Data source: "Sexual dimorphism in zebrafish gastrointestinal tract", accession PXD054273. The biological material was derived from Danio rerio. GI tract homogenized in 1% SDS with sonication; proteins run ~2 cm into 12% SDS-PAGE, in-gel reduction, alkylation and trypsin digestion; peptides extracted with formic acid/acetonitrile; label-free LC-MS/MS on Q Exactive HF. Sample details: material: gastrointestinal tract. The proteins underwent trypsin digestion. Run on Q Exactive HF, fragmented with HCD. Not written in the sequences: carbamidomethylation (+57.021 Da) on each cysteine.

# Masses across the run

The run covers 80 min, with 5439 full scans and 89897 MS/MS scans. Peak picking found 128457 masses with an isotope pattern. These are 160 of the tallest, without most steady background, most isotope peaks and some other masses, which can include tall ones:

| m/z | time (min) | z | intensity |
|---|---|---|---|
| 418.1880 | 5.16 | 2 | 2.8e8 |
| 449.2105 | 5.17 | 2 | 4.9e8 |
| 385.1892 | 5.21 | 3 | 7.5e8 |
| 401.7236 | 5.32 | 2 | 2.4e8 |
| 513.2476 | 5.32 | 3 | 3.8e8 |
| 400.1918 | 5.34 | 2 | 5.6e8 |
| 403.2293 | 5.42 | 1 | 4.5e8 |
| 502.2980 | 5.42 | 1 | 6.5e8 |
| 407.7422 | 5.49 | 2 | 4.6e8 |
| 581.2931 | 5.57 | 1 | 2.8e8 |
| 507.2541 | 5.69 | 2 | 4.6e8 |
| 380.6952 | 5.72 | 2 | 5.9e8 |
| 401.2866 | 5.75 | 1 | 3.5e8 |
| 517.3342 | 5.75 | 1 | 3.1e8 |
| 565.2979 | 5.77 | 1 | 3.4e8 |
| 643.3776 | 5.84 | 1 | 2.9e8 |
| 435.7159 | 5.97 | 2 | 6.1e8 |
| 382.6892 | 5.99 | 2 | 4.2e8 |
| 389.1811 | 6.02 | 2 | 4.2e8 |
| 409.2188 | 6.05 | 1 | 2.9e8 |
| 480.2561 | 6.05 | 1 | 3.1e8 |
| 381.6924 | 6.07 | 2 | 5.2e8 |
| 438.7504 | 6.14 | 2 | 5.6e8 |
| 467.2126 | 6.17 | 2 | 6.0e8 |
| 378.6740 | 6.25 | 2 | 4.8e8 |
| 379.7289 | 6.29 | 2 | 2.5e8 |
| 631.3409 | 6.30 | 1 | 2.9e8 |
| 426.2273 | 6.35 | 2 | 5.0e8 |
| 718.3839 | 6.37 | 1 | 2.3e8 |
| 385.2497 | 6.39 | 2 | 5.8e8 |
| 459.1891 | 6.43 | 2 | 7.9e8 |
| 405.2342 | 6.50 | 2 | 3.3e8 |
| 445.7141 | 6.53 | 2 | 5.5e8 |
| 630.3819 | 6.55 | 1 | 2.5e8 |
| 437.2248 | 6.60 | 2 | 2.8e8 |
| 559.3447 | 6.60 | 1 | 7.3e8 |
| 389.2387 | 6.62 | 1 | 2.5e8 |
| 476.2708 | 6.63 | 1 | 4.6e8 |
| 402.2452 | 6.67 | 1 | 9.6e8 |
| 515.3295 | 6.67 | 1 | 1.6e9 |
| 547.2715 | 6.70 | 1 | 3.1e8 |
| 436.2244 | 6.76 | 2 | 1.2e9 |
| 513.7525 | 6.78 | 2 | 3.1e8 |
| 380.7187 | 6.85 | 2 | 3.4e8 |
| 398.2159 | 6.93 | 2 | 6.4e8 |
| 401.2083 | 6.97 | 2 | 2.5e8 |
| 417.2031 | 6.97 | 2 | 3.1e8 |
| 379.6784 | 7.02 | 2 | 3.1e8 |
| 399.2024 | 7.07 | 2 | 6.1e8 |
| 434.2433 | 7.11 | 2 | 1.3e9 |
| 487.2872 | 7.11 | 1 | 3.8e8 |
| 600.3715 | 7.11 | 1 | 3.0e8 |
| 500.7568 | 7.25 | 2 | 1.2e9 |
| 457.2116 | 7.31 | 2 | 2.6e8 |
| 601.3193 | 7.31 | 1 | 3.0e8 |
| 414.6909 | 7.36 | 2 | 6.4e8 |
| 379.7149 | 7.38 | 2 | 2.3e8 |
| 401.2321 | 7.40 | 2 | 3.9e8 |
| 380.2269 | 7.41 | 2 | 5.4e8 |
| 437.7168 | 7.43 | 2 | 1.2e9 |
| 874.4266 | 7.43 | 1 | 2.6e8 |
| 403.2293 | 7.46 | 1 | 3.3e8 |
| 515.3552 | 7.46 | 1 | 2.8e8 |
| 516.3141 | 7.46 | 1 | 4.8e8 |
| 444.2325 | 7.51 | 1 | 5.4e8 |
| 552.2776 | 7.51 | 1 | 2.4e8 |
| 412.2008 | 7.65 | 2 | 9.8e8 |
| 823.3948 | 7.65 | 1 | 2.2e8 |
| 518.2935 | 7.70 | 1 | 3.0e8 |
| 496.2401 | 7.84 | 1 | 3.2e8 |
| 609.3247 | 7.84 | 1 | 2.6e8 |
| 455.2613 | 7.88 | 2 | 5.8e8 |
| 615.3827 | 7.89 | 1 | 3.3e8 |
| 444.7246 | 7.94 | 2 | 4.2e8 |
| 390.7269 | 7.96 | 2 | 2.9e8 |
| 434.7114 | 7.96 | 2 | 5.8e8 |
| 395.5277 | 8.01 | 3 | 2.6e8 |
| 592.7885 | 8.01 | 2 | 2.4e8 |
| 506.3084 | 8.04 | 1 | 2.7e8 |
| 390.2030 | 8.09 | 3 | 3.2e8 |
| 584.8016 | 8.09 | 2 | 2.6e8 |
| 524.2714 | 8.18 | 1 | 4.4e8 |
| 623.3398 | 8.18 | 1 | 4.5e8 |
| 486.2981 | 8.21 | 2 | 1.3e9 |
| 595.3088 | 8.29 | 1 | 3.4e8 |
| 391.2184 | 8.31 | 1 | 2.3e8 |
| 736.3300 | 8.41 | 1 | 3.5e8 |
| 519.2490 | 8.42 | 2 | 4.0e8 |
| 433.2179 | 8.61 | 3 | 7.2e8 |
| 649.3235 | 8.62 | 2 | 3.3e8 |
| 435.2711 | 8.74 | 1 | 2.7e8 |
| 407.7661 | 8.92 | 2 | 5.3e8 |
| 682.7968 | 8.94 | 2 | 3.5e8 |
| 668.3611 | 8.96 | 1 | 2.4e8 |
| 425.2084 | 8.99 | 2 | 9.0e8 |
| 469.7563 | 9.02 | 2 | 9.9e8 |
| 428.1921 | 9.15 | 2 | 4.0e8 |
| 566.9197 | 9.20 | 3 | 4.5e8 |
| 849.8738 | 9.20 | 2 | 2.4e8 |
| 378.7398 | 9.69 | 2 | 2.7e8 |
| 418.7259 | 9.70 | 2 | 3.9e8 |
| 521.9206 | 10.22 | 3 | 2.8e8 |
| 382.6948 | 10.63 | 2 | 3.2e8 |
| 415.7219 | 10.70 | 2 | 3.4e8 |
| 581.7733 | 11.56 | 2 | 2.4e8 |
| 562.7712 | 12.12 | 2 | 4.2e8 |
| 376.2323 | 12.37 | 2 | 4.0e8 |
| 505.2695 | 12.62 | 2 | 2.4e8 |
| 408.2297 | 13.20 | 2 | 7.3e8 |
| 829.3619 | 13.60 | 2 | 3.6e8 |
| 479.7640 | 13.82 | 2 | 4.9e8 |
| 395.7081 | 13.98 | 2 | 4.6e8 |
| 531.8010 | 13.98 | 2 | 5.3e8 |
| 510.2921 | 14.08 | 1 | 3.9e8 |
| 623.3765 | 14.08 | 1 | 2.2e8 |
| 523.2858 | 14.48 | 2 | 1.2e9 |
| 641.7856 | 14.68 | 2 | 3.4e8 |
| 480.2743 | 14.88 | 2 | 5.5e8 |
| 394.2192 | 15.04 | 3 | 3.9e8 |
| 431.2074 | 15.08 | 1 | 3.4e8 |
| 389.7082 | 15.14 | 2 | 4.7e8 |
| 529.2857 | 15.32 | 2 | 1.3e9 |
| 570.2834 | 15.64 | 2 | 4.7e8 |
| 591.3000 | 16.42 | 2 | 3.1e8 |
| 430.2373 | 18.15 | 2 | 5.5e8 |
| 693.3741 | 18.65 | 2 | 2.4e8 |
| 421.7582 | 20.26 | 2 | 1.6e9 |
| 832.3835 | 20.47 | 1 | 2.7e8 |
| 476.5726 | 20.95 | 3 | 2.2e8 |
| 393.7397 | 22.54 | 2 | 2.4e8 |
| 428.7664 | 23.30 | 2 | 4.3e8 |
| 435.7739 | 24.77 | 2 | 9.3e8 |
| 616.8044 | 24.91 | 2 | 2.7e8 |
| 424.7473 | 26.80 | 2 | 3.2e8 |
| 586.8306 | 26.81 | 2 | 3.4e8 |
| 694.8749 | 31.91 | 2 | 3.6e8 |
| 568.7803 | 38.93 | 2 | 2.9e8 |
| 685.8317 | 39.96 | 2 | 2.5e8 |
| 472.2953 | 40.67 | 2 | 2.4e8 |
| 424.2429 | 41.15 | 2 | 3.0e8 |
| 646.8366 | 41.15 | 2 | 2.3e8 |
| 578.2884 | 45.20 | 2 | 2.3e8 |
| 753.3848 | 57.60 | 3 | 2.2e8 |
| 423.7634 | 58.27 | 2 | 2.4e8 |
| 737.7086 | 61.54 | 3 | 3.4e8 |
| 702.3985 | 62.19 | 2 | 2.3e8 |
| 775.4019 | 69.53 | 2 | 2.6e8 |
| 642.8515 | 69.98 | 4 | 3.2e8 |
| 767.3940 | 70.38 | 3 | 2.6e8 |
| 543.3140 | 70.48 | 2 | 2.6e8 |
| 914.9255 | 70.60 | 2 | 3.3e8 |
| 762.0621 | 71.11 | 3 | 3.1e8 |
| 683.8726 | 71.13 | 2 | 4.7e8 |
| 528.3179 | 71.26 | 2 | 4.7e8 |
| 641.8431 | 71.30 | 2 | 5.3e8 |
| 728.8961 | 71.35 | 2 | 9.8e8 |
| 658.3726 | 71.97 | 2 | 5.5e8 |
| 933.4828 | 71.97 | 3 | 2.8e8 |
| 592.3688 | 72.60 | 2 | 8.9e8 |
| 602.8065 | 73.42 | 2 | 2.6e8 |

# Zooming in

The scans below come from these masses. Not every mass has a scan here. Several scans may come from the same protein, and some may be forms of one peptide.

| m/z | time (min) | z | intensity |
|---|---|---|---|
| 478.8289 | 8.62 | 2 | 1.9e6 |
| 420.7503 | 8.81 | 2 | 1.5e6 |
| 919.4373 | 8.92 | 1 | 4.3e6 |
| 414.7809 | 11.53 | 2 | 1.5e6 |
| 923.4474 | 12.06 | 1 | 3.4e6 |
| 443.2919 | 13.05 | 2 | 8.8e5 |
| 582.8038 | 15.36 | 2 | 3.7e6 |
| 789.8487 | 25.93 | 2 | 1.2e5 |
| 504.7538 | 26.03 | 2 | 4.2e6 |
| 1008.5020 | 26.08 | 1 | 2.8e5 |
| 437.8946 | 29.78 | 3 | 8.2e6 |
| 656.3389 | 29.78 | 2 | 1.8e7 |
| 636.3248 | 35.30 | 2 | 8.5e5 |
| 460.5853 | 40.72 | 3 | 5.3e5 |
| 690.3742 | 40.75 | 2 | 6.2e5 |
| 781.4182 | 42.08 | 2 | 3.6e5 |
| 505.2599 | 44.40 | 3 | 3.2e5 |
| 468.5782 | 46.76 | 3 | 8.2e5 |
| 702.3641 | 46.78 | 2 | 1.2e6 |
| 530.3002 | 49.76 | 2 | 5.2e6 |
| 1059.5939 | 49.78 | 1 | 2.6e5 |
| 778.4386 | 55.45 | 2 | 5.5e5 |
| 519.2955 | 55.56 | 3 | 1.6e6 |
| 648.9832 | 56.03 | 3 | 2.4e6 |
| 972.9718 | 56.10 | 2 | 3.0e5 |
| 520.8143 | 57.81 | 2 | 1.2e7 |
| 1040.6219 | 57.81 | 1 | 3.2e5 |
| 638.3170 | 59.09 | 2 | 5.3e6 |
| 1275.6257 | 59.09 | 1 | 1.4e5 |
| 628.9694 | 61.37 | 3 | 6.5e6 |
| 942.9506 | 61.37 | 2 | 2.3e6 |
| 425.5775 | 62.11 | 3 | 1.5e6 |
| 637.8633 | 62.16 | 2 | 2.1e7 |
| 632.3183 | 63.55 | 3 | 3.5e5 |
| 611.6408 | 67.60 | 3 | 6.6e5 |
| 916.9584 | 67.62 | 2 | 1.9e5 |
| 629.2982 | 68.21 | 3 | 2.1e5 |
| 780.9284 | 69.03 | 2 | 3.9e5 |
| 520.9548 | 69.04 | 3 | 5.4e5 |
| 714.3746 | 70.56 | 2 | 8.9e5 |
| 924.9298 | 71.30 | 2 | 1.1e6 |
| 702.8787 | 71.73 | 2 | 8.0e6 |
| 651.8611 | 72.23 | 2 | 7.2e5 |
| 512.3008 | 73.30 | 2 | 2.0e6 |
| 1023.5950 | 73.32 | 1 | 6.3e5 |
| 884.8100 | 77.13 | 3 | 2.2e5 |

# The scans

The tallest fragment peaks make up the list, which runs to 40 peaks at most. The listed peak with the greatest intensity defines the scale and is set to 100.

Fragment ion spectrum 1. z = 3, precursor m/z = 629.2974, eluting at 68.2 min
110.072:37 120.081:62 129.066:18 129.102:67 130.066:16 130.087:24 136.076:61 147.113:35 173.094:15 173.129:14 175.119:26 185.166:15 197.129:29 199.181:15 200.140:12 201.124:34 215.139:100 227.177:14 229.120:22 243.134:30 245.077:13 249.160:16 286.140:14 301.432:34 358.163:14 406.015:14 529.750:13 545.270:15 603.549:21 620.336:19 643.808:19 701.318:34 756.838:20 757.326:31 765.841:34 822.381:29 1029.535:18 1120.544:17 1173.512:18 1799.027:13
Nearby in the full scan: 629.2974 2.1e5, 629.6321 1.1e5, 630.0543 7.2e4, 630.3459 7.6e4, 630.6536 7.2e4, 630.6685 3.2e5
Top candidate: EIIEDLN(deam)NCLNHCIK
Certainty: fairly confident, 85%
Alternatives: EIIEDLNN(deam)CLNHCIK (doubtful, 5%); EIIEDLNNCLN(deam)HCIK (doubtful, 5%)
Protein: Apolipoprotein Bb, tandem duplicate 1 isoform X1 (apobb.1, A0A8M2B7H0)
Peak annotations (top candidate): 110.072 -> Imm-H, 129.102 -> y1-H2O, 130.087 -> y1-NH3, 147.113 -> y1, 199.181 -> internal II-CO, 201.124 -> internal DL-CO, 215.139 -> a2, 227.177 -> internal II, 229.120 -> internal DL, 243.134 -> b2, 245.077 -> internal ED, 358.163 -> internal IED, 529.750 -> y8^2, 643.808 -> y10^2, 701.318 -> y11^2, 756.838 -> y12-H2O^2, 757.326 -> y12-NH3^2, 765.841 -> y12^2, 822.381 -> y13^2, 1173.512 -> y9

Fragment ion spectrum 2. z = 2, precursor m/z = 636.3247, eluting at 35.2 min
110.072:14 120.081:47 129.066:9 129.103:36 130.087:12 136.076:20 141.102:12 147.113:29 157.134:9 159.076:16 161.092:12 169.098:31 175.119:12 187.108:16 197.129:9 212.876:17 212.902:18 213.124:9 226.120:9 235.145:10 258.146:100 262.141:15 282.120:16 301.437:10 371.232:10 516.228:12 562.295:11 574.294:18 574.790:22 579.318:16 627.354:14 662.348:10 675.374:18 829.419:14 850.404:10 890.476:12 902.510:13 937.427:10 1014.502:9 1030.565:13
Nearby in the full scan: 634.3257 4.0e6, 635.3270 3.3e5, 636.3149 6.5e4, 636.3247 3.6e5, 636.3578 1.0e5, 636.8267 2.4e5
Top candidate: SAVIQCINQPAA
Certainty: tentative, 60%
Alternatives: something unlisted (tentative, 40%)
Protein: Apolipoprotein Bb, tandem duplicate 1 isoform X1 (apobb.1, A0A8M2B7H0), if the peptide is right
Peak annotations: 159.076 -> b2, 161.092 -> y2, 258.146 -> b3, 371.232 -> b4, 516.228 -> internal QCIN, 1014.502 -> b9

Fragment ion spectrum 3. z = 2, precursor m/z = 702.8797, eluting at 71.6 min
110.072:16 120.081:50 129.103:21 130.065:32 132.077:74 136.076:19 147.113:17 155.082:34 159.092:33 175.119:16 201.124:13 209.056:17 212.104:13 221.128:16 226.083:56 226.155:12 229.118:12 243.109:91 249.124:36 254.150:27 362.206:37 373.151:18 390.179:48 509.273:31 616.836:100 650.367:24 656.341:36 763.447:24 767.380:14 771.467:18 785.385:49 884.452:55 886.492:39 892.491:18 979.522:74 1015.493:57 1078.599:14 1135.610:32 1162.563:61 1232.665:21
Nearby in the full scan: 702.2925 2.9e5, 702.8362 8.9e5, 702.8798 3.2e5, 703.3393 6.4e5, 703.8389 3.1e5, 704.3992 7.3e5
Top candidate: ATPGVSELSQLFR
Certainty: confident, 99%
Protein: Apolipoprotein Bb, tandem duplicate 1 isoform X1 (apobb.1, A0A8M2B7H0)
Peak annotations: 120.081 -> Imm-F, 155.082 -> b2-H2O, 175.119 -> y1, 254.150 -> internal PGV, 616.836 -> y11^2, 650.367 -> y5, 763.447 -> y6, 892.491 -> y7, 979.522 -> y8, 1078.599 -> y9, 1135.610 -> y10, 1232.665 -> y11

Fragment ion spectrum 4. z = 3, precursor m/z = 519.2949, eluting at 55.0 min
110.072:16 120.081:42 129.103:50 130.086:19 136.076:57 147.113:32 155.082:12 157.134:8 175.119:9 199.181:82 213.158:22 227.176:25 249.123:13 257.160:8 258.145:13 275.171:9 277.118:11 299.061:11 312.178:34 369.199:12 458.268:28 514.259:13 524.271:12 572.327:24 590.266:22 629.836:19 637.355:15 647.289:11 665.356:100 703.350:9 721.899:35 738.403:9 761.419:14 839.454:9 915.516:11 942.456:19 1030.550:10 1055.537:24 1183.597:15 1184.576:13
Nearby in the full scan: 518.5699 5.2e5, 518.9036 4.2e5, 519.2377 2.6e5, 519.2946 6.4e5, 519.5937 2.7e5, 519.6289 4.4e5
Top candidate: ILADIDIREEIQK
Certainty: confident, 99%
Protein: Apolipoprotein Bb, tandem duplicate 1 isoform X1 (apobb.1, A0A8M2B7H0)
Peak annotations: 129.103 -> y1-H2O, 130.086 -> y1-NH3, 147.113 -> y1, 199.181 -> a2, 227.176 -> b2, 257.160 -> y2-H2O, 258.145 -> y2-NH3, 275.171 -> y2, 458.268 -> y7^2, 514.259 -> internal DIRE, 572.327 -> y9^2, 629.836 -> y10^2, 665.356 -> y11^2, 721.899 -> y12^2, 915.516 -> y7, 1030.550 -> y8

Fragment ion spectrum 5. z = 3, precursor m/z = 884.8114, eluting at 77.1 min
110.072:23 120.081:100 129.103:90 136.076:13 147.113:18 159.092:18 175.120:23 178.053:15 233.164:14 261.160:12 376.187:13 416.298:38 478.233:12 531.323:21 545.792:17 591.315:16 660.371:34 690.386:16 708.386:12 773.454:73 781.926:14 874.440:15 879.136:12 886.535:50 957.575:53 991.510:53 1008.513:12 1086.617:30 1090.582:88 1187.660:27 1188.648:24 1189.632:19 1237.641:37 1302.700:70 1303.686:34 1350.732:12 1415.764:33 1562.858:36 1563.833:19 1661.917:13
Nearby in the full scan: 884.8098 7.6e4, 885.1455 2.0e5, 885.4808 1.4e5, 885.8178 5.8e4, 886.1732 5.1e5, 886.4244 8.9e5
Top candidate: KFSDIVDSVVFIDTEALIEDLRK
Certainty: confident, 99%
Protein: Apolipoprotein Bb, tandem duplicate 1 isoform X1 (apobb.1, A0A8M2B7H0)
Peak annotations: 120.081 -> Imm-F, 129.103 -> y1-H2O, 147.113 -> y1, 233.164 -> internal FI-CO, 261.160 -> internal FI, 376.187 -> internal FID, 416.298 -> y3, 478.233 -> b4, 531.323 -> y4, 545.792 -> b10^2, 591.315 -> b5, 660.371 -> y5, 690.386 -> b6, 708.386 -> y12^2, 773.454 -> y6, 781.926 -> y13^2, 874.440 -> b8-H2O, 879.136 -> precursor-NH3^3, 886.535 -> y7, 957.575 -> y8, 991.510 -> b9, 1086.617 -> y9, 1090.582 -> b10, 1187.660 -> y10, 1237.641 -> b11, 1302.700 -> y11, 1350.732 -> b12, 1415.764 -> y12, 1562.858 -> y13, 1661.917 -> y14

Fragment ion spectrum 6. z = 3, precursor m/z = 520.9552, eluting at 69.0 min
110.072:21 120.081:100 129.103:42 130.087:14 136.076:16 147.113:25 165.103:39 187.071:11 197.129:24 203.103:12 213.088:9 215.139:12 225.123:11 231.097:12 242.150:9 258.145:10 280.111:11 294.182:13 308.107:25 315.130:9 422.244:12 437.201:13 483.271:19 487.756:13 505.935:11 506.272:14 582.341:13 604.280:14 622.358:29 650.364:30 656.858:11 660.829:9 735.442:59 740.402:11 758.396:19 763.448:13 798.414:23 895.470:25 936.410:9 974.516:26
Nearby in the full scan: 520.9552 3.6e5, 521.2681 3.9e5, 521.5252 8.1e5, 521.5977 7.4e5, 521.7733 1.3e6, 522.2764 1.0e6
Top candidate: RATPGVSELSQLFR
Certainty: fairly confident, 90%
Protein: Apolipoprotein Bb, tandem duplicate 1 isoform X1 (apobb.1, A0A8M2B7H0)
Peak annotations: 120.081 -> Imm-F, 165.103 -> b3^2, 483.271 -> b5, 582.341 -> b6, 650.364 -> y5, 763.448 -> y6, 798.414 -> b8
Likely co-fragmented peptide: FCLSLFQK (2+, m/z 521.77): 147.113 -> y1, 308.107 -> b2, 422.244 -> y3, 622.358 -> y5, 735.442 -> y6, 895.470 -> y7

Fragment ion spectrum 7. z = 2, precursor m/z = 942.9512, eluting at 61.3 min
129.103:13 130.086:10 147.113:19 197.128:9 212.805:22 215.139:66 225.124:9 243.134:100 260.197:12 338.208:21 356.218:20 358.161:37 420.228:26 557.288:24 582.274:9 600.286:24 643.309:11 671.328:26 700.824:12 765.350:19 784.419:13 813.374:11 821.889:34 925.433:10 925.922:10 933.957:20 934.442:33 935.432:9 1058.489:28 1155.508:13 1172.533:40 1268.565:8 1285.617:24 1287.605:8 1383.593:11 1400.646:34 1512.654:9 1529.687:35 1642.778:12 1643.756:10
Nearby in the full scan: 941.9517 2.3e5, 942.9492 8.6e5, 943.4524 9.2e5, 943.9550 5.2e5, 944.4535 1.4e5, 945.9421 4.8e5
Compared with scan 1, the neutral mass is about 0.98 Da lighter. Shared peaks include scan 1's b2 and y1. Shifted by that mass, divided by the ion's charge: scan 1's y9 to 1172.533, y10^2 to 643.309, y11^2 to 700.824, y12^2 to 765.350, y13^2 to 821.889.
Top candidate: EIIEDLNNCLNHCIK
Certainty: confident, 99%
Protein: Apolipoprotein Bb, tandem duplicate 1 isoform X1 (apobb.1, A0A8M2B7H0)
Peak annotations: 129.103 -> y1-H2O, 130.086 -> y1-NH3, 147.113 -> y1, 215.139 -> a2, 225.124 -> b2-H2O, 243.134 -> b2, 260.197 -> y2, 338.208 -> b3-H2O, 356.218 -> b3, 358.161 -> internal IED, 420.228 -> y3, 557.288 -> y4, 582.274 -> b5-H2O, 600.286 -> b5, 643.309 -> y10^2, 671.328 -> y5, 700.824 -> y11^2, 765.350 -> y12^2, 784.419 -> y6, 813.374 -> y13-NH3^2, 821.889 -> y13^2, 934.442 -> precursor-NH3^2, 1058.489 -> y8, 1155.508 -> y9-NH3, 1172.533 -> y9, 1285.617 -> y10, 1400.646 -> y11, 1512.654 -> y12-NH3, 1529.687 -> y12, 1642.778 -> y13

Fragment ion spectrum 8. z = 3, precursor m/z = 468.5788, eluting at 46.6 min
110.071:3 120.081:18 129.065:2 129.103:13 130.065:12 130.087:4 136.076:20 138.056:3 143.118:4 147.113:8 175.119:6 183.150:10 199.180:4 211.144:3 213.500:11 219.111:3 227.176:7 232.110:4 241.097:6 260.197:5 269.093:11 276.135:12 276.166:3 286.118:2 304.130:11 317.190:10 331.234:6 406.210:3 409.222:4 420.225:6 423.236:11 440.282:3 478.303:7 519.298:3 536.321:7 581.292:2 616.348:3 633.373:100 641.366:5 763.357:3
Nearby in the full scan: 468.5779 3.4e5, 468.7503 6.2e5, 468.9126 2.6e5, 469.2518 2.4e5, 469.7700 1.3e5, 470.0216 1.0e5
Top candidate: KQYVDEYFAIK
Certainty: confident, 99%
Protein: Apolipoprotein Bb, tandem duplicate 1 isoform X1 (apobb.1, A0A8M2B7H0)
Peak annotations: 120.081 -> Imm-F, 129.103 -> y1-H2O, 130.087 -> y1-NH3, 136.076 -> Imm-Y, 147.113 -> y1, 260.197 -> y2, 331.234 -> y3, 420.225 -> b3, 478.303 -> y4, 519.298 -> b4, 641.366 -> y5, 763.357 -> b6

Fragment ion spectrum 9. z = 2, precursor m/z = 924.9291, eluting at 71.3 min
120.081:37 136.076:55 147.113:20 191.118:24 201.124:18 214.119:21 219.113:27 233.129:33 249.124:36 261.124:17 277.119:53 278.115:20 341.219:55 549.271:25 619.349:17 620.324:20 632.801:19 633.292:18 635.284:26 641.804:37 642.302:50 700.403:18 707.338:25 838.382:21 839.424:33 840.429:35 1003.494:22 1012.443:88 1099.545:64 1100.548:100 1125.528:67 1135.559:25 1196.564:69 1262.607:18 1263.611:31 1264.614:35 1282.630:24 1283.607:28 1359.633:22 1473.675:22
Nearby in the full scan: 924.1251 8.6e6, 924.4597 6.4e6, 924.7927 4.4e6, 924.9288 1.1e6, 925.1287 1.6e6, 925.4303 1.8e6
Top candidate: EFVNYALSSMSACIEK
Certainty: confident, 99%
Protein: Apolipoprotein Bb, tandem duplicate 1 isoform X1 (apobb.1, A0A8M2B7H0)
Peak annotations: 120.081 -> Imm-F, 136.076 -> Imm-Y, 147.113 -> y1, 201.124 -> internal LS, 214.119 -> internal VN, 249.124 -> a2, 277.119 -> b2, 278.115 -> internal NY, 549.271 -> y4, 635.284 -> b5-H2O, 707.338 -> y6, 838.382 -> y7, 1012.443 -> y9, 1125.528 -> y10, 1196.564 -> y11, 1359.633 -> y12, 1473.675 -> y13

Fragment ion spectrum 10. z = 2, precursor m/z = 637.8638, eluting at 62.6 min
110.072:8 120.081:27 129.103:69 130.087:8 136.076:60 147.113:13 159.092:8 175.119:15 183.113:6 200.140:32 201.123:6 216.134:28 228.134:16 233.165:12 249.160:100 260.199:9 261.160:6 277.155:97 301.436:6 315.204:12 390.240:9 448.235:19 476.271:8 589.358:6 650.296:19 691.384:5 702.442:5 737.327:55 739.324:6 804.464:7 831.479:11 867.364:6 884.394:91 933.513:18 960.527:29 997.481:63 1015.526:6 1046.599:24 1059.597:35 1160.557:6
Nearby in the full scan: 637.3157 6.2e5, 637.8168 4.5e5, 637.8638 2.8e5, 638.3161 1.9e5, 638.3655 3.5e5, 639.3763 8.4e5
Top candidate: SKVEEILSELK
Certainty: confident, 99%
Protein: Apolipoprotein Bb, tandem duplicate 1 isoform X1 (apobb.1, A0A8M2B7H0)
Peak annotations: 129.103 -> y1-H2O, 130.087 -> y1-NH3, 147.113 -> y1, 216.134 -> b2, 260.199 -> y2, 315.204 -> b3, 476.271 -> y4, 589.358 -> y5, 702.442 -> y6, 831.479 -> y7, 960.527 -> y8, 1015.526 -> b9, 1059.597 -> y9
Likely co-fragmented peptide: LYIFSSDLCR (2+, m/z 637.31): 175.119 -> y1, 277.155 -> b2, 390.240 -> b3, 448.235 -> y3, 650.296 -> y5, 737.327 -> y6, 884.394 -> y7, 997.481 -> y8

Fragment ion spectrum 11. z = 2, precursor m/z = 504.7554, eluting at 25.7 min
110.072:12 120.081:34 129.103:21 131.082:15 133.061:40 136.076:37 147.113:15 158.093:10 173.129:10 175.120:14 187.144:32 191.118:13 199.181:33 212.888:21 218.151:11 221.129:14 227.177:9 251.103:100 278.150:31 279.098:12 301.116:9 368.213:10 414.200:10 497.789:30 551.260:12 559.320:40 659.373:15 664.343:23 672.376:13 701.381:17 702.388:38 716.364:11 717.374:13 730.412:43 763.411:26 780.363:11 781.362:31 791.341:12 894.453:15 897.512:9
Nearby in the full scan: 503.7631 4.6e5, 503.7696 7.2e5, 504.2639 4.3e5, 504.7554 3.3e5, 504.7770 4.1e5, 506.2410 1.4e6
Top candidate: DYADNLVAK
Certainty: confident, 98%
Protein: Apolipoprotein Bb, tandem duplicate 1 isoform X1 (apobb.1, A0A8M2B7H0)
Peak annotations: 129.103 -> y1-H2O, 136.076 -> Imm-Y, 147.113 -> y1, 218.151 -> y2, 251.103 -> a2, 279.098 -> b2, 301.116 -> internal ADN, 414.200 -> internal ADNL, 659.373 -> y6, 730.412 -> y7

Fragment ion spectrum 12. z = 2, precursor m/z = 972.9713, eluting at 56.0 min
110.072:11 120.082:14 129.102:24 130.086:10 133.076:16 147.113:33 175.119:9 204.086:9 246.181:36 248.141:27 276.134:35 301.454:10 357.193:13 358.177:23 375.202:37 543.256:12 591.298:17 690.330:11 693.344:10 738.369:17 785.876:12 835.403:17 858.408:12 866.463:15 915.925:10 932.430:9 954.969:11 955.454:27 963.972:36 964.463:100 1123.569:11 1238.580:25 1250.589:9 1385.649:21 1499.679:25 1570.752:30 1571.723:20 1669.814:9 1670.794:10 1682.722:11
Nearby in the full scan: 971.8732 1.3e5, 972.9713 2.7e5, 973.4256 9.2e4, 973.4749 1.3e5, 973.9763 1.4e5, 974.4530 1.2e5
Top candidate: QFVANFDQEKFTEDVK
Certainty: confident, 99%
Protein: Apolipoprotein Bb, tandem duplicate 1 isoform X1 (apobb.1, A0A8M2B7H0)
Peak annotations: 120.082 -> Imm-F, 129.102 -> y1-H2O, 130.086 -> y1-NH3, 147.113 -> y1, 246.181 -> y2, 248.141 -> a2, 276.134 -> b2, 357.193 -> b3-H2O, 358.177 -> b3-NH3, 375.202 -> b3, 543.256 -> b5-NH3, 591.298 -> y5, 690.330 -> b6-NH3, 693.344 -> y11^2, 738.369 -> y6, 785.876 -> y13^2, 835.403 -> y14^2, 866.463 -> y7, 932.430 -> b8-H2O, 963.972 -> precursor-H2O^2, 964.463 -> precursor-NH3^2, 1123.569 -> y9, 1238.580 -> y10, 1385.649 -> y11, 1499.679 -> y12, 1570.752 -> y13, 1669.814 -> y14, 1682.722 -> b14-NH3

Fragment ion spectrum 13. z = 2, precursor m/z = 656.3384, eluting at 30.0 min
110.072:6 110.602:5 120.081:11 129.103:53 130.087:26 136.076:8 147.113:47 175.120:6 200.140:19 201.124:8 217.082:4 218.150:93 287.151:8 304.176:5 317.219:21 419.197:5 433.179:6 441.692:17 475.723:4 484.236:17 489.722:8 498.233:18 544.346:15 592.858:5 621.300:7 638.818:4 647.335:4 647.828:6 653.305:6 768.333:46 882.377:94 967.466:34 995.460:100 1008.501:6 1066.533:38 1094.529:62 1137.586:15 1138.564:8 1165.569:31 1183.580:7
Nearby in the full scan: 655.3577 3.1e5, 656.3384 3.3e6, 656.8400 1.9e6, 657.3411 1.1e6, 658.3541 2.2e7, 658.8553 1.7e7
Top candidate: FRDYADNLVAK
Certainty: confident, 99%
Protein: Apolipoprotein Bb, tandem duplicate 1 isoform X1 (apobb.1, A0A8M2B7H0)
Peak annotations: 120.081 -> Imm-F, 129.103 -> y1-H2O, 130.087 -> y1-NH3, 136.076 -> Imm-Y, 147.113 -> y1, 200.140 -> y2-H2O, 201.124 -> y2-NH3, 218.150 -> y2, 287.151 -> b2-NH3, 304.176 -> b2, 317.219 -> y3, 433.179 -> b7-NH3^2, 441.692 -> b7^2, 489.722 -> b8-NH3^2, 498.233 -> b8^2, 544.346 -> y5, 647.335 -> precursor-H2O^2, 647.828 -> precursor-NH3^2, 653.305 -> b5, 768.333 -> b6, 882.377 -> b7, 967.466 -> a8, 995.460 -> b8, 1008.501 -> y9, 1066.533 -> a9, 1094.529 -> b9, 1165.569 -> b10

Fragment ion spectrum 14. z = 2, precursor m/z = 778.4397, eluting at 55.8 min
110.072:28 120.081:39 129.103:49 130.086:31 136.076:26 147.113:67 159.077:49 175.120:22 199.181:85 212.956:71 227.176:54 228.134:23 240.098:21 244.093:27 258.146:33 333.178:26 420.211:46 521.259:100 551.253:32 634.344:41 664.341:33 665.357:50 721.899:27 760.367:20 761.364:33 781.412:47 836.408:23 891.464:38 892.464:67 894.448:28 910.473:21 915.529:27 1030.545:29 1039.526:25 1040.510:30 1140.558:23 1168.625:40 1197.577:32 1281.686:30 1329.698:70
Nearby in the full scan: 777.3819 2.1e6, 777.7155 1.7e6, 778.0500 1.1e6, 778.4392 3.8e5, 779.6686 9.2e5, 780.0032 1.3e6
The same neutral mass as scan 4, at another charge. Shared peaks include that scan's b2, y1, y7, y11^2 and y12^2.
Top candidate: ILADIDIREEIQK
Certainty: confident, 99%
Protein: Apolipoprotein Bb, tandem duplicate 1 isoform X1 (apobb.1, A0A8M2B7H0)
Peak annotations: 129.103 -> y1-H2O, 130.086 -> y1-NH3, 147.113 -> y1, 199.181 -> a2, 227.176 -> b2, 258.146 -> y2-NH3, 665.357 -> y11^2, 721.899 -> y12^2, 915.529 -> y7, 1168.625 -> b10, 1329.698 -> y11

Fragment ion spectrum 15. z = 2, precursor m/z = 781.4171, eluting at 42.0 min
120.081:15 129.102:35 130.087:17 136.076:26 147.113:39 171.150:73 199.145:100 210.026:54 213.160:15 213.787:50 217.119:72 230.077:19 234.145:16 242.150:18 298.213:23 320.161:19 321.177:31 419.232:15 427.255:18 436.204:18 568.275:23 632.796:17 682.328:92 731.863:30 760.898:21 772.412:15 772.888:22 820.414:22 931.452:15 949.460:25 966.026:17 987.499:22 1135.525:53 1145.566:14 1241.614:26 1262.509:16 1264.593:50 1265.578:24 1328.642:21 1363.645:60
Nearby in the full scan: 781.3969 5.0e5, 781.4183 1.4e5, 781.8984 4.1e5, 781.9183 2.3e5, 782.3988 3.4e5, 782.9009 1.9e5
Top candidate: unassigned

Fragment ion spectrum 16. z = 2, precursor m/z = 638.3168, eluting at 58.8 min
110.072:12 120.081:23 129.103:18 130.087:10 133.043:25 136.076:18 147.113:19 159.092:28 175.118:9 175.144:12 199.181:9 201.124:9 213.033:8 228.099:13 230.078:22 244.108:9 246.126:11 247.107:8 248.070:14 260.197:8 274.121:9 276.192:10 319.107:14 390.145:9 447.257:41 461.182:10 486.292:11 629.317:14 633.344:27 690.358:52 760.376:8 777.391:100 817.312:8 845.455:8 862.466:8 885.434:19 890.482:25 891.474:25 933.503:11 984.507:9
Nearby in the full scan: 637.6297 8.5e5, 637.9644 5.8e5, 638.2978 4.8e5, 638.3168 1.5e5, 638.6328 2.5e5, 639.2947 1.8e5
Top candidate: QYVDEYFAIK
Certainty: fairly confident, 90%
Protein: Apolipoprotein Bb, tandem duplicate 1 isoform X1 (apobb.1, A0A8M2B7H0)
Peak annotations: 120.081 -> Imm-F, 129.103 -> y1-H2O, 130.087 -> y1-NH3, 136.076 -> Imm-Y, 147.113 -> y1, 260.197 -> y2, 274.121 -> b2-H2O, 629.317 -> precursor-H2O^2, 885.434 -> y7, 984.507 -> y8

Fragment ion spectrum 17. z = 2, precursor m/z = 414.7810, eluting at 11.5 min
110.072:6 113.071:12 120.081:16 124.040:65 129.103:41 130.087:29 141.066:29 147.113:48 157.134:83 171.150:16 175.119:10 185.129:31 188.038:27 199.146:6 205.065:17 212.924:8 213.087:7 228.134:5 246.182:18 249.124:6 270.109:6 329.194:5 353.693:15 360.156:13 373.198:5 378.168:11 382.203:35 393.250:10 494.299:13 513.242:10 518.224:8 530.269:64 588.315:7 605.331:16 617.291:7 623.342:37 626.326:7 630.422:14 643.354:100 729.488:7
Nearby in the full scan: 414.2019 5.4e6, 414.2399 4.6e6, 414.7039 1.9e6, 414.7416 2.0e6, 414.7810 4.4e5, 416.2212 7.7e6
Top candidate: VVELIKK
Certainty: fairly confident, 90%
Protein: Apolipoprotein Bb, tandem duplicate 1 isoform X1 (apobb.1, A0A8M2B7H0)
Peak annotations: 129.103 -> y1-H2O, 130.087 -> y1-NH3, 147.113 -> y1, 171.150 -> a2, 199.146 -> b2, 630.422 -> y5, 729.488 -> y6

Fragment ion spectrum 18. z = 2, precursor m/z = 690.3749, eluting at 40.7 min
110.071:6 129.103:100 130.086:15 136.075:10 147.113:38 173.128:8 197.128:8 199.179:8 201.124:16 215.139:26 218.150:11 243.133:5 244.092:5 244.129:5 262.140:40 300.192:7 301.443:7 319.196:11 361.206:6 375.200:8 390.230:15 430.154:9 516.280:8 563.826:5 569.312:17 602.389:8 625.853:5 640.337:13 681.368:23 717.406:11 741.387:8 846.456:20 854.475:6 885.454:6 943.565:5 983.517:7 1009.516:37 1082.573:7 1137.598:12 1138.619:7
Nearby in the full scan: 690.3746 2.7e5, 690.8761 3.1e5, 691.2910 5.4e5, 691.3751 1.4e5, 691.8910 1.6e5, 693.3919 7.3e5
Top candidate: EIKYEDLVATAK
Certainty: confident, 99%
Protein: Apolipoprotein Bb, tandem duplicate 1 isoform X1 (apobb.1, A0A8M2B7H0)
Peak annotations: 129.103 -> y1-H2O, 130.086 -> y1-NH3, 136.075 -> Imm-Y, 147.113 -> y1, 201.124 -> y2-NH3, 215.139 -> a2, 218.150 -> y2, 243.133 -> b2, 244.129 -> internal ATA, 319.196 -> y3, 390.230 -> y4, 516.280 -> b4-H2O, 569.312 -> y10^2, 602.389 -> y6, 625.853 -> y11^2, 681.368 -> precursor-H2O^2, 717.406 -> y7, 846.456 -> y8, 1009.516 -> y9, 1137.598 -> y10

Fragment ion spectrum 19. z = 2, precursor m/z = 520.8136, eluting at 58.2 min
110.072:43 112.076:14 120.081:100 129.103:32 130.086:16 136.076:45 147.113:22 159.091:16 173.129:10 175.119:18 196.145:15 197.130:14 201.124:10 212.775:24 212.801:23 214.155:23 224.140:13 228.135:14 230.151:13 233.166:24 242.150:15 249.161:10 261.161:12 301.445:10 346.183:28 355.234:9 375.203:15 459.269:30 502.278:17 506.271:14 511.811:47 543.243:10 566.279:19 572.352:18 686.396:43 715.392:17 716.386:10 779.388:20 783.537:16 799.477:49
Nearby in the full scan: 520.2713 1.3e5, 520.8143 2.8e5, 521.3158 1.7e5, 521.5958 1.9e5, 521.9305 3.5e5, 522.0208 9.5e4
Top candidate: QLLNLLGNR
Certainty: confident, 99%
Protein: Apolipoprotein Bb, tandem duplicate 1 isoform X1 (apobb.1, A0A8M2B7H0)
Peak annotations: 175.119 -> y1, 214.155 -> a2, 224.140 -> b2-H2O, 242.150 -> b2, 346.183 -> y3, 355.234 -> b3, 459.269 -> y4, 511.811 -> precursor-H2O^2, 572.352 -> y5, 686.396 -> y6, 799.477 -> y7

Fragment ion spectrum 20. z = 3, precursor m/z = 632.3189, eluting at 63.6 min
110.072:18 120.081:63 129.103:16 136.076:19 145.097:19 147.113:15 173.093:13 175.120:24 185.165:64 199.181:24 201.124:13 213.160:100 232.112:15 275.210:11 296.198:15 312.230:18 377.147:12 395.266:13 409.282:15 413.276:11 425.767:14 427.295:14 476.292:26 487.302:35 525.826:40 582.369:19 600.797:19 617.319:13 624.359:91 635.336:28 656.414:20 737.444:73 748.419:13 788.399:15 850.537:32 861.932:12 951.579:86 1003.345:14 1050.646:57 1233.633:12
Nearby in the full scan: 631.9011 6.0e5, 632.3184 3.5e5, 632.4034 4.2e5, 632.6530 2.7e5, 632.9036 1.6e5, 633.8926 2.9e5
Top candidate: ATFNDILDQEIGTSDKK
Certainty: fairly confident, 90%
Protein: Apolipoprotein Bb, tandem duplicate 1 isoform X1 (apobb.1, A0A8M2B7H0)
Peak annotations: 120.081 -> Imm-F, 129.103 -> y1-H2O, 145.097 -> a2, 147.113 -> y1, 173.093 -> b2, 275.210 -> y2, 617.319 -> y11^2, 635.336 -> y6, 748.419 -> y7, 788.399 -> y14^2, 861.932 -> y15^2, 1233.633 -> y11
Likely co-fragmented peptide: VLVTLLHALQR (2+, m/z 631.90): 175.120 -> y1, 213.160 -> b2, 312.230 -> b3, 413.276 -> b4, 487.302 -> y4, 624.359 -> y5, 737.444 -> y6, 951.579 -> y8, 1050.646 -> y9

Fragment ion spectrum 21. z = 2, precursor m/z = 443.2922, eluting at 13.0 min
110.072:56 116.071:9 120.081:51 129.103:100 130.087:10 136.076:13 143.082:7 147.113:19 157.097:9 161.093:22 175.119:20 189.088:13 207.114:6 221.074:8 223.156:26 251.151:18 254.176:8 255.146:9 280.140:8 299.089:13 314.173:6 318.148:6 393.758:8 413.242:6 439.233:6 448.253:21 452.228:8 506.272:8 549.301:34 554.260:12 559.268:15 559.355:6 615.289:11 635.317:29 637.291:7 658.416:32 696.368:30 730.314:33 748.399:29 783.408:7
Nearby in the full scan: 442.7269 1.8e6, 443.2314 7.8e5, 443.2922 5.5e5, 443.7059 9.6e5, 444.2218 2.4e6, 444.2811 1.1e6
Top candidate: VKVVDVVK
Certainty: fairly confident, 90%
Protein: Apolipoprotein Bb, tandem duplicate 1 isoform X1 (apobb.1, A0A8M2B7H0)
Peak annotations: 129.103 -> y1-H2O, 130.087 -> y1-NH3, 147.113 -> y1, 393.758 -> y7^2, 559.355 -> y5, 658.416 -> y6

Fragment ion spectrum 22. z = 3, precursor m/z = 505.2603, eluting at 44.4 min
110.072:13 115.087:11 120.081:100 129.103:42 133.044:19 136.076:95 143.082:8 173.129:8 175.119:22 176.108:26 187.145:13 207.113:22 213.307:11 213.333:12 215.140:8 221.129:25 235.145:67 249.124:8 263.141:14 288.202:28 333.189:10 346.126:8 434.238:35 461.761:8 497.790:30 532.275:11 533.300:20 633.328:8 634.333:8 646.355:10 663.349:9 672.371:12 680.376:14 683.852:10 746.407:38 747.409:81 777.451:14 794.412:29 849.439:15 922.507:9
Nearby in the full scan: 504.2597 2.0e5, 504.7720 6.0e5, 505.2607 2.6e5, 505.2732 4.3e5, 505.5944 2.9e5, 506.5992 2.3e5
Top candidate: FTEDVKNFVTSAR
Certainty: confident, 99%
Protein: Apolipoprotein Bb, tandem duplicate 1 isoform X1 (apobb.1, A0A8M2B7H0)
Peak annotations: 120.081 -> Imm-F, 175.119 -> y1, 221.129 -> a2, 249.124 -> b2, 333.189 -> y3, 346.126 -> internal TED, 434.238 -> y4, 461.761 -> y8^2, 533.300 -> y5, 633.328 -> y11^2, 663.349 -> y6-NH3, 680.376 -> y6, 683.852 -> y12^2, 794.412 -> y7, 922.507 -> y8

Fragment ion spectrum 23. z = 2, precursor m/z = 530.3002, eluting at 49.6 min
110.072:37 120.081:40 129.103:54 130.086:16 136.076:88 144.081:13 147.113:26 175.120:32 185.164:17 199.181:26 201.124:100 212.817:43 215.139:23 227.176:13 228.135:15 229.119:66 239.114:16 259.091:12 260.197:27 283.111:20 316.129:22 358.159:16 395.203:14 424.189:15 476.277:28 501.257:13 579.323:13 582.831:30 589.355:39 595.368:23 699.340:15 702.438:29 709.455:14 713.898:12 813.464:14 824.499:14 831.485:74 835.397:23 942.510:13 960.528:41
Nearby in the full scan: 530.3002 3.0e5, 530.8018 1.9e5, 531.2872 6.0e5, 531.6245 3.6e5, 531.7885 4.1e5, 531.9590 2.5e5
Against scan 10, the neutral mass is about 215.13 Da lighter. The peaks in common include that scan's y1, y2, y4, y5, y6, y7 and y8.
Top candidate: VEEILSELK
Certainty: confident, 99%
Protein: Apolipoprotein Bb, tandem duplicate 1 isoform X1 (apobb.1, A0A8M2B7H0)
Peak annotations: 129.103 -> y1-H2O, 130.086 -> y1-NH3, 147.113 -> y1, 199.181 -> internal IL-CO, 201.124 -> a2, 227.176 -> internal IL, 229.119 -> b2, 259.091 -> internal EE, 260.197 -> y2, 358.159 -> b3, 476.277 -> y4, 589.355 -> y5, 702.438 -> y6, 813.464 -> y7-H2O, 831.485 -> y7, 942.510 -> y8-H2O, 960.528 -> y8

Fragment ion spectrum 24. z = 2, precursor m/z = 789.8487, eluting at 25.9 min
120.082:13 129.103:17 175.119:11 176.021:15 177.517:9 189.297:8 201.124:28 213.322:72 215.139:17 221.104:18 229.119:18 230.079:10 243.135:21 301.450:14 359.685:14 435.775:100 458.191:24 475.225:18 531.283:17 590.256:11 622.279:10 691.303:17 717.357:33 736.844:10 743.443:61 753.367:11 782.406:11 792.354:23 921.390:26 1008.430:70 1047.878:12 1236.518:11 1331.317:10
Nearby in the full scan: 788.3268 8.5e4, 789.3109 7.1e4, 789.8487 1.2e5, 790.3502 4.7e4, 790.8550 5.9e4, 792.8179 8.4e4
Top candidate: DLNDLSETTN(deam)GENR
Certainty: confident, 98%
Protein: Apolipoprotein Bb, tandem duplicate 1 isoform X1 (apobb.1, A0A8M2B7H0)
Peak annotations: 175.119 -> y1, 201.124 -> a2, 229.119 -> b2, 458.191 -> b4, 475.225 -> y4, 590.256 -> y5, 691.303 -> y6, 792.354 -> y7, 921.390 -> y8, 1008.430 -> y9, 1236.518 -> y11

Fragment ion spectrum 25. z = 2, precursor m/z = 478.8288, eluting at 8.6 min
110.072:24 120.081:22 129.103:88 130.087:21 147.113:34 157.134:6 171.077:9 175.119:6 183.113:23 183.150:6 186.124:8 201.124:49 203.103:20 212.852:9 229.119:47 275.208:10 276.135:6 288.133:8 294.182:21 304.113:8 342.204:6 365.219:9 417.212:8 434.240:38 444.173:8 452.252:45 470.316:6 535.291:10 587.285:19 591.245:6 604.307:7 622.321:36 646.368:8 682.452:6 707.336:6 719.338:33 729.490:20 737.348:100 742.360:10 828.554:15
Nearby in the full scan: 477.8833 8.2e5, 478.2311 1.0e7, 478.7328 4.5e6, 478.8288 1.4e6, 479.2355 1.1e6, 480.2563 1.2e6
Top candidate: KVVELIKK
Certainty: fairly confident, 90%
Protein: Apolipoprotein Bb, tandem duplicate 1 isoform X1 (apobb.1, A0A8M2B7H0)
Peak annotations: 129.103 -> y1-H2O, 130.087 -> y1-NH3, 147.113 -> y1, 275.208 -> y2, 470.316 -> precursor-NH3^2, 682.452 -> b6, 729.490 -> y6, 828.554 -> y7

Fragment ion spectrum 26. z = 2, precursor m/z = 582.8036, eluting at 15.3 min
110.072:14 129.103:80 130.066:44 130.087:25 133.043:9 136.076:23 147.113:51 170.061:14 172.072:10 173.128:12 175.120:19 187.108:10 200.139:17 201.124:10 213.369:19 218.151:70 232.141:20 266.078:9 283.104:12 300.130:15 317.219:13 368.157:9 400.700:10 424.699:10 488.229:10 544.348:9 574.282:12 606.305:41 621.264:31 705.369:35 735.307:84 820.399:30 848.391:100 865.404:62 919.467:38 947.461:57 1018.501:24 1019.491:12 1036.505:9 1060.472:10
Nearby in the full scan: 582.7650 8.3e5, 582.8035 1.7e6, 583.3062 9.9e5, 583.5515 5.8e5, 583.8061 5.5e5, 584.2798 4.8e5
Against scan 13, this peptide measures about 147.07 Da lighter. The peaks in common include that scan's y1, y2, y3 and y5. Moved by the same mass, divided by the ion's charge: that scan's b6 to 621.264 (b5 here), b7 to 735.307 (b6 here), b7^2 to 368.157 (b6^2 here), b8 to 848.391 (b7 here), b8^2 to 424.699 (b7^2 here).
Top candidate: RDYADNLVAK
Certainty: confident, 99%
Protein: Apolipoprotein Bb, tandem duplicate 1 isoform X1 (apobb.1, A0A8M2B7H0)
Peak annotations: 129.103 -> y1-H2O, 130.087 -> y1-NH3, 136.076 -> Imm-Y, 147.113 -> y1, 200.139 -> y2-H2O, 201.124 -> y2-NH3, 218.151 -> y2, 317.219 -> y3, 368.157 -> b6^2, 424.699 -> b7^2, 488.229 -> b4-H2O, 544.348 -> y5, 621.264 -> b5, 735.307 -> b6, 820.399 -> a7, 848.391 -> b7, 919.467 -> a8, 947.461 -> b8, 1018.501 -> b9

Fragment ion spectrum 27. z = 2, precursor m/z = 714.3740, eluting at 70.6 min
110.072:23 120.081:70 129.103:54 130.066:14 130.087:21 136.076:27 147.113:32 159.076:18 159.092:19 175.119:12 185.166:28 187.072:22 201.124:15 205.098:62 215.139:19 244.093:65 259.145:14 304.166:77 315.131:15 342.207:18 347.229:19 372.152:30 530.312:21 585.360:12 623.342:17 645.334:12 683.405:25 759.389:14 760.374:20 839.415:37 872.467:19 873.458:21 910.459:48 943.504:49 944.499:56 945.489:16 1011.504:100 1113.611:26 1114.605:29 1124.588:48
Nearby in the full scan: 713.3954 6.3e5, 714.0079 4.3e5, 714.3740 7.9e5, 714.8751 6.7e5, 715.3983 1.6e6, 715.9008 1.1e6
Top candidate: FGVITASEFESLK
Certainty: confident, 99%
Protein: Apolipoprotein Bb, tandem duplicate 1 isoform X1 (apobb.1, A0A8M2B7H0)
Peak annotations: 120.081 -> Imm-F, 129.103 -> y1-H2O, 130.087 -> y1-NH3, 147.113 -> y1, 159.076 -> internal AS, 201.124 -> internal SL, 205.098 -> b2, 215.139 -> internal IT, 304.166 -> b3, 347.229 -> y3, 623.342 -> y5, 839.415 -> y7, 910.459 -> y8, 1011.504 -> y9, 1124.588 -> y10

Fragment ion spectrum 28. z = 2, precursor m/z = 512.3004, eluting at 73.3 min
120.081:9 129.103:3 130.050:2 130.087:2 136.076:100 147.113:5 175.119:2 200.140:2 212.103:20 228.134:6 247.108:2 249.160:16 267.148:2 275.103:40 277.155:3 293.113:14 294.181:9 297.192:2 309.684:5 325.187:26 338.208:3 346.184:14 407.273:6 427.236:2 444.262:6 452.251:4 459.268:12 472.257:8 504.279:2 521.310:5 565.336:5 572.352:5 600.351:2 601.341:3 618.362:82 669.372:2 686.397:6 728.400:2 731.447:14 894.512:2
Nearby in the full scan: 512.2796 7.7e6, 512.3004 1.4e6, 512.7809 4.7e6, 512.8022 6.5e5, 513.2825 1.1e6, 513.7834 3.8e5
Relative to scan 19, the neutral mass is about 17.03 Da lighter. Shared peaks include that scan's y1, y3, y4, y5 and y6. Shifted by that mass: that scan's b3 to 338.208.
Top candidate: (pyro)-QLLNLLGNR
Certainty: fairly confident, 90%
Protein: Apolipoprotein Bb, tandem duplicate 1 isoform X1 (apobb.1, A0A8M2B7H0)
Peak annotations: 175.119 -> y1, 338.208 -> b3, 346.184 -> y3, 452.251 -> b4, 459.268 -> y4, 565.336 -> b5, 572.352 -> y5, 669.372 -> y6-NH3, 686.397 -> y6

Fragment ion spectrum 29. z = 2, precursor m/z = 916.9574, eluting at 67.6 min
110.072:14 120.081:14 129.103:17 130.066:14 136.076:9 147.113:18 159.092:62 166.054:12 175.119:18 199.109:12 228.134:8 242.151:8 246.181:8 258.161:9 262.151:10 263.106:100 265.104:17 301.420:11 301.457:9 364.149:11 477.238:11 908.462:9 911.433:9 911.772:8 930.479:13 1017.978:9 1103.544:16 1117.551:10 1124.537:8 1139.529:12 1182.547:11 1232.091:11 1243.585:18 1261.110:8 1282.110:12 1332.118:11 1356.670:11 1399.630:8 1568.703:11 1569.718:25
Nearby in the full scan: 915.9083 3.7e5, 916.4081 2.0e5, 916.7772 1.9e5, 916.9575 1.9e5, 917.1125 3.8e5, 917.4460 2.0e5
Top candidate: FTDILNSFNEKYDVK
Certainty: fairly confident, 90%
Protein: Apolipoprotein Bb, tandem duplicate 1 isoform X1 (apobb.1, A0A8M2B7H0)
Peak annotations: 120.081 -> Imm-F, 129.103 -> y1-H2O, 136.076 -> Imm-Y, 147.113 -> y1, 246.181 -> y2, 364.149 -> b3, 477.238 -> b4, 1243.585 -> y10, 1356.670 -> y11, 1569.718 -> b13-H2O

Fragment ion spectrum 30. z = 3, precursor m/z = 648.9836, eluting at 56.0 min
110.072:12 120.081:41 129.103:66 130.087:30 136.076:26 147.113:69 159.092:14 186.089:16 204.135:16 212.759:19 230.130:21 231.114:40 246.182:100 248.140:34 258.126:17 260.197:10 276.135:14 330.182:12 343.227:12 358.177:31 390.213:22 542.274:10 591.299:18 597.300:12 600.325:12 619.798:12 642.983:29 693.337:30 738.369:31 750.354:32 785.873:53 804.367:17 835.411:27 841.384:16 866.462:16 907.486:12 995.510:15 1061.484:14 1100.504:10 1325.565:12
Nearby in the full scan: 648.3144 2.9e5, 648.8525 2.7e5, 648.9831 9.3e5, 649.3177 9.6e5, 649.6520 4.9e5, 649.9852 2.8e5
Same neutral mass as scan 12, in a different charge state and at about the same time. The peaks in common include scan 12's y1, y2, y5, y6, y7, y11^2, y13^2 and y14^2.
Top candidate: QFVANFDQEKFTEDVK
Certainty: confident, 99%
Protein: Apolipoprotein Bb, tandem duplicate 1 isoform X1 (apobb.1, A0A8M2B7H0)
Peak annotations: 120.081 -> Imm-F, 129.103 -> y1-H2O, 130.087 -> y1-NH3, 147.113 -> y1, 186.089 -> internal AN, 246.182 -> y2, 248.140 -> a2, 258.126 -> b2-H2O, 276.135 -> b2, 358.177 -> b3-NH3, 542.274 -> b5-H2O, 591.299 -> y5, 619.798 -> y10^2, 642.983 -> precursor-H2O^3, 693.337 -> y11^2, 738.369 -> y6, 750.354 -> y12^2, 785.873 -> y13^2, 804.367 -> b7-H2O, 835.411 -> y14^2, 841.384 -> b14-H2O^2, 866.462 -> y7, 995.510 -> y8

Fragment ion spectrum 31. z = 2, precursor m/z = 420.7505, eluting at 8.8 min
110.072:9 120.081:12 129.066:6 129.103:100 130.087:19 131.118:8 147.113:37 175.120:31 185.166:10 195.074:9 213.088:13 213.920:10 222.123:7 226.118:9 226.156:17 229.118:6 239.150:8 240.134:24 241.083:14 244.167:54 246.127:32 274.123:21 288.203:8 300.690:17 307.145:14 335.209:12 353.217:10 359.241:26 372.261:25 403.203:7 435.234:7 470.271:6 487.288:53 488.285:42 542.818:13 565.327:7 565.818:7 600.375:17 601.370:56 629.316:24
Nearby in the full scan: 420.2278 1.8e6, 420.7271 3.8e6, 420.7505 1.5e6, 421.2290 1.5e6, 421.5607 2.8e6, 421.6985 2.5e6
Top candidate: (pyro)-QKLEAIR
Certainty: fairly confident, 85%
Alternatives: something unlisted (doubtful, 15%)
Protein: Apolipoprotein Bb, tandem duplicate 1 isoform X1 (apobb.1, A0A8M2B7H0)
Peak annotations: 175.120 -> y1, 222.123 -> b2-H2O, 240.134 -> b2, 288.203 -> y2, 335.209 -> b3-H2O, 353.217 -> b3, 359.241 -> y3, 470.271 -> y4-H2O, 488.285 -> y4, 601.370 -> y5

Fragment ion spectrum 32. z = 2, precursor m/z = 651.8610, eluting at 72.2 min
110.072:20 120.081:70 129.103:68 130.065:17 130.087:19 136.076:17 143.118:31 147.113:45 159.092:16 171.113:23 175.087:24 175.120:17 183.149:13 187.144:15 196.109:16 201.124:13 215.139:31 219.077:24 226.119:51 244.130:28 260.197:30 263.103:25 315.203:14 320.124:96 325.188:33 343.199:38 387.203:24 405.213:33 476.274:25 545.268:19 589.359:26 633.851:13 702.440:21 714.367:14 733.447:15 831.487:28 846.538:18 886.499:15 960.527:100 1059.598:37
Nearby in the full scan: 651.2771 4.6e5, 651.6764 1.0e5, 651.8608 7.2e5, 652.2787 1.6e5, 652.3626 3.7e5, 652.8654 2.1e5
Compared with scan 10, this peptide measures about 27.99 Da heavier. Recurring here: scan 10's y1, y2, y4, y5, y6, y7, y8 and y9. Shifted by that mass: scan 10's b2 to 244.130, b3 to 343.199.
Top candidate: (fo)-SKVEEILSELK
Certainty: leaning, 80%
Alternatives: S(fo)KVEEILSELK (doubtful, 5%)
Protein: Apolipoprotein Bb, tandem duplicate 1 isoform X1 (apobb.1, A0A8M2B7H0)
Peak annotations (top candidate): 129.103 -> y1-H2O, 130.087 -> y1-NH3, 147.113 -> y1, 201.124 -> internal LS, 226.119 -> b2-H2O, 244.130 -> b2, 260.197 -> y2, 315.203 -> a3, 325.188 -> b3-H2O, 343.199 -> b3, 476.274 -> y4, 589.359 -> y5, 702.440 -> y6, 714.367 -> b6, 831.487 -> y7, 960.527 -> y8, 1059.598 -> y9

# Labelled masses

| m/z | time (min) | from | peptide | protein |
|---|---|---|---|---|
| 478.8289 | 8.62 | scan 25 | KVVELIKK | apobb.1 |
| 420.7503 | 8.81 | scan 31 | (pyro)-QKLEAIR | apobb.1 |
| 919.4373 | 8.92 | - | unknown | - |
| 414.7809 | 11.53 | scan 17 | VVELIKK | apobb.1 |
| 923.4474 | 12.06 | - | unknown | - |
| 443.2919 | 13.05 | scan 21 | VKVVDVVK | apobb.1 |
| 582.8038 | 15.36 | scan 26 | RDYADNLVAK | apobb.1 |
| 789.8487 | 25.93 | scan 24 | DLNDLSETTN(deam)GENR | apobb.1 |
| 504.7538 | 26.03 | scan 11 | DYADNLVAK | apobb.1 |
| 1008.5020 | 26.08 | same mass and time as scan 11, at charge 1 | DYADNLVAK | apobb.1 |
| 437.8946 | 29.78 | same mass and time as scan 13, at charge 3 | FRDYADNLVAK | apobb.1 |
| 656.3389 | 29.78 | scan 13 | FRDYADNLVAK | apobb.1 |
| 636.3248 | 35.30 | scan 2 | SAVIQCINQPAA (uncertain) | apobb.1, if the peptide is right |
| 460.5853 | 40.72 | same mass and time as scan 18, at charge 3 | EIKYEDLVATAK | apobb.1 |
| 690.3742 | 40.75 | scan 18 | EIKYEDLVATAK | apobb.1 |
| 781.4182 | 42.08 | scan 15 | unknown | - |
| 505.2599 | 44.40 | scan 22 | FTEDVKNFVTSAR | apobb.1 |
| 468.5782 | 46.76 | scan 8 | KQYVDEYFAIK | apobb.1 |
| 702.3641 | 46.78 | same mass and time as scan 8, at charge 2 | KQYVDEYFAIK | apobb.1 |
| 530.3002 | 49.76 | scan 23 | VEEILSELK | apobb.1 |
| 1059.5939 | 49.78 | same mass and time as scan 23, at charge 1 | VEEILSELK | apobb.1 |
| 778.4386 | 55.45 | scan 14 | ILADIDIREEIQK | apobb.1 |
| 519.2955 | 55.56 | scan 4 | ILADIDIREEIQK | apobb.1 |
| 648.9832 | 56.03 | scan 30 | QFVANFDQEKFTEDVK | apobb.1 |
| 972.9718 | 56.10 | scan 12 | QFVANFDQEKFTEDVK | apobb.1 |
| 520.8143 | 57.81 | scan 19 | QLLNLLGNR | apobb.1 |
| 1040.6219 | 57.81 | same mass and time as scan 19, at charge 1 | QLLNLLGNR | apobb.1 |
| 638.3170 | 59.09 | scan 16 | QYVDEYFAIK | apobb.1 |
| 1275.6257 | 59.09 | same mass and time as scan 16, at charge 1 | QYVDEYFAIK | apobb.1 |
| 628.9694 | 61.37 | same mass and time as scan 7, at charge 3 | EIIEDLNNCLNHCIK | apobb.1 |
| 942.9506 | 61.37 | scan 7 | EIIEDLNNCLNHCIK | apobb.1 |
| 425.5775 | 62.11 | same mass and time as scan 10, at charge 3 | SKVEEILSELK | apobb.1 |
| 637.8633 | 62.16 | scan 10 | SKVEEILSELK | apobb.1 |
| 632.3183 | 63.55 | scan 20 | ATFNDILDQEIGTSDKK | apobb.1 |
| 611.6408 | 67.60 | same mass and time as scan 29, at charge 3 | FTDILNSFNEKYDVK | apobb.1 |
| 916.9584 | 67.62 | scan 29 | FTDILNSFNEKYDVK | apobb.1 |
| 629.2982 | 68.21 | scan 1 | EIIEDLN(deam)NCLNHCIK (site uncertain) | apobb.1 |
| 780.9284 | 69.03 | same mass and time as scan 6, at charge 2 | RATPGVSELSQLFR | apobb.1 |
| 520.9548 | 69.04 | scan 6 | RATPGVSELSQLFR | apobb.1 |
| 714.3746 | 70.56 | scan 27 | FGVITASEFESLK | apobb.1 |
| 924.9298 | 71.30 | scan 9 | EFVNYALSSMSACIEK | apobb.1 |
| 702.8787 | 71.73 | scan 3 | ATPGVSELSQLFR | apobb.1 |
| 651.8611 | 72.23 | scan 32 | (fo)-SKVEEILSELK (site uncertain) | apobb.1 |
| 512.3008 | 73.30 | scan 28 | (pyro)-QLLNLLGNR | apobb.1 |
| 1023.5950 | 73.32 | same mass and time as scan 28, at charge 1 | (pyro)-QLLNLLGNR | apobb.1 |
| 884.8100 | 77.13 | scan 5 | KFSDIVDSVVFIDTEALIEDLRK | apobb.1 |

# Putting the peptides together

- Scans 1, 3, 4, 5, 6, 7, 8, 9, 10, 11, 12, 13, 14, 16, 17, 18, 19, 20, 21, 22, 23, 24, 25, 26, 27, 28, 29, 30, 31 and 32: 25 peptides of Apolipoprotein Bb, tandem duplicate 1 isoform X1 (apobb.1, A0A8M2B7H0). These scans cover residues 313-326, 1160-1176, 1727-1738, 2057-2071, 2101-2156, 2171-2179, 2206-2213, 2252-2266, 2302-2324, 2328-2371, 3023-3035 and 3519-3532 of its 3739 residues. Scan 2 may belong here too.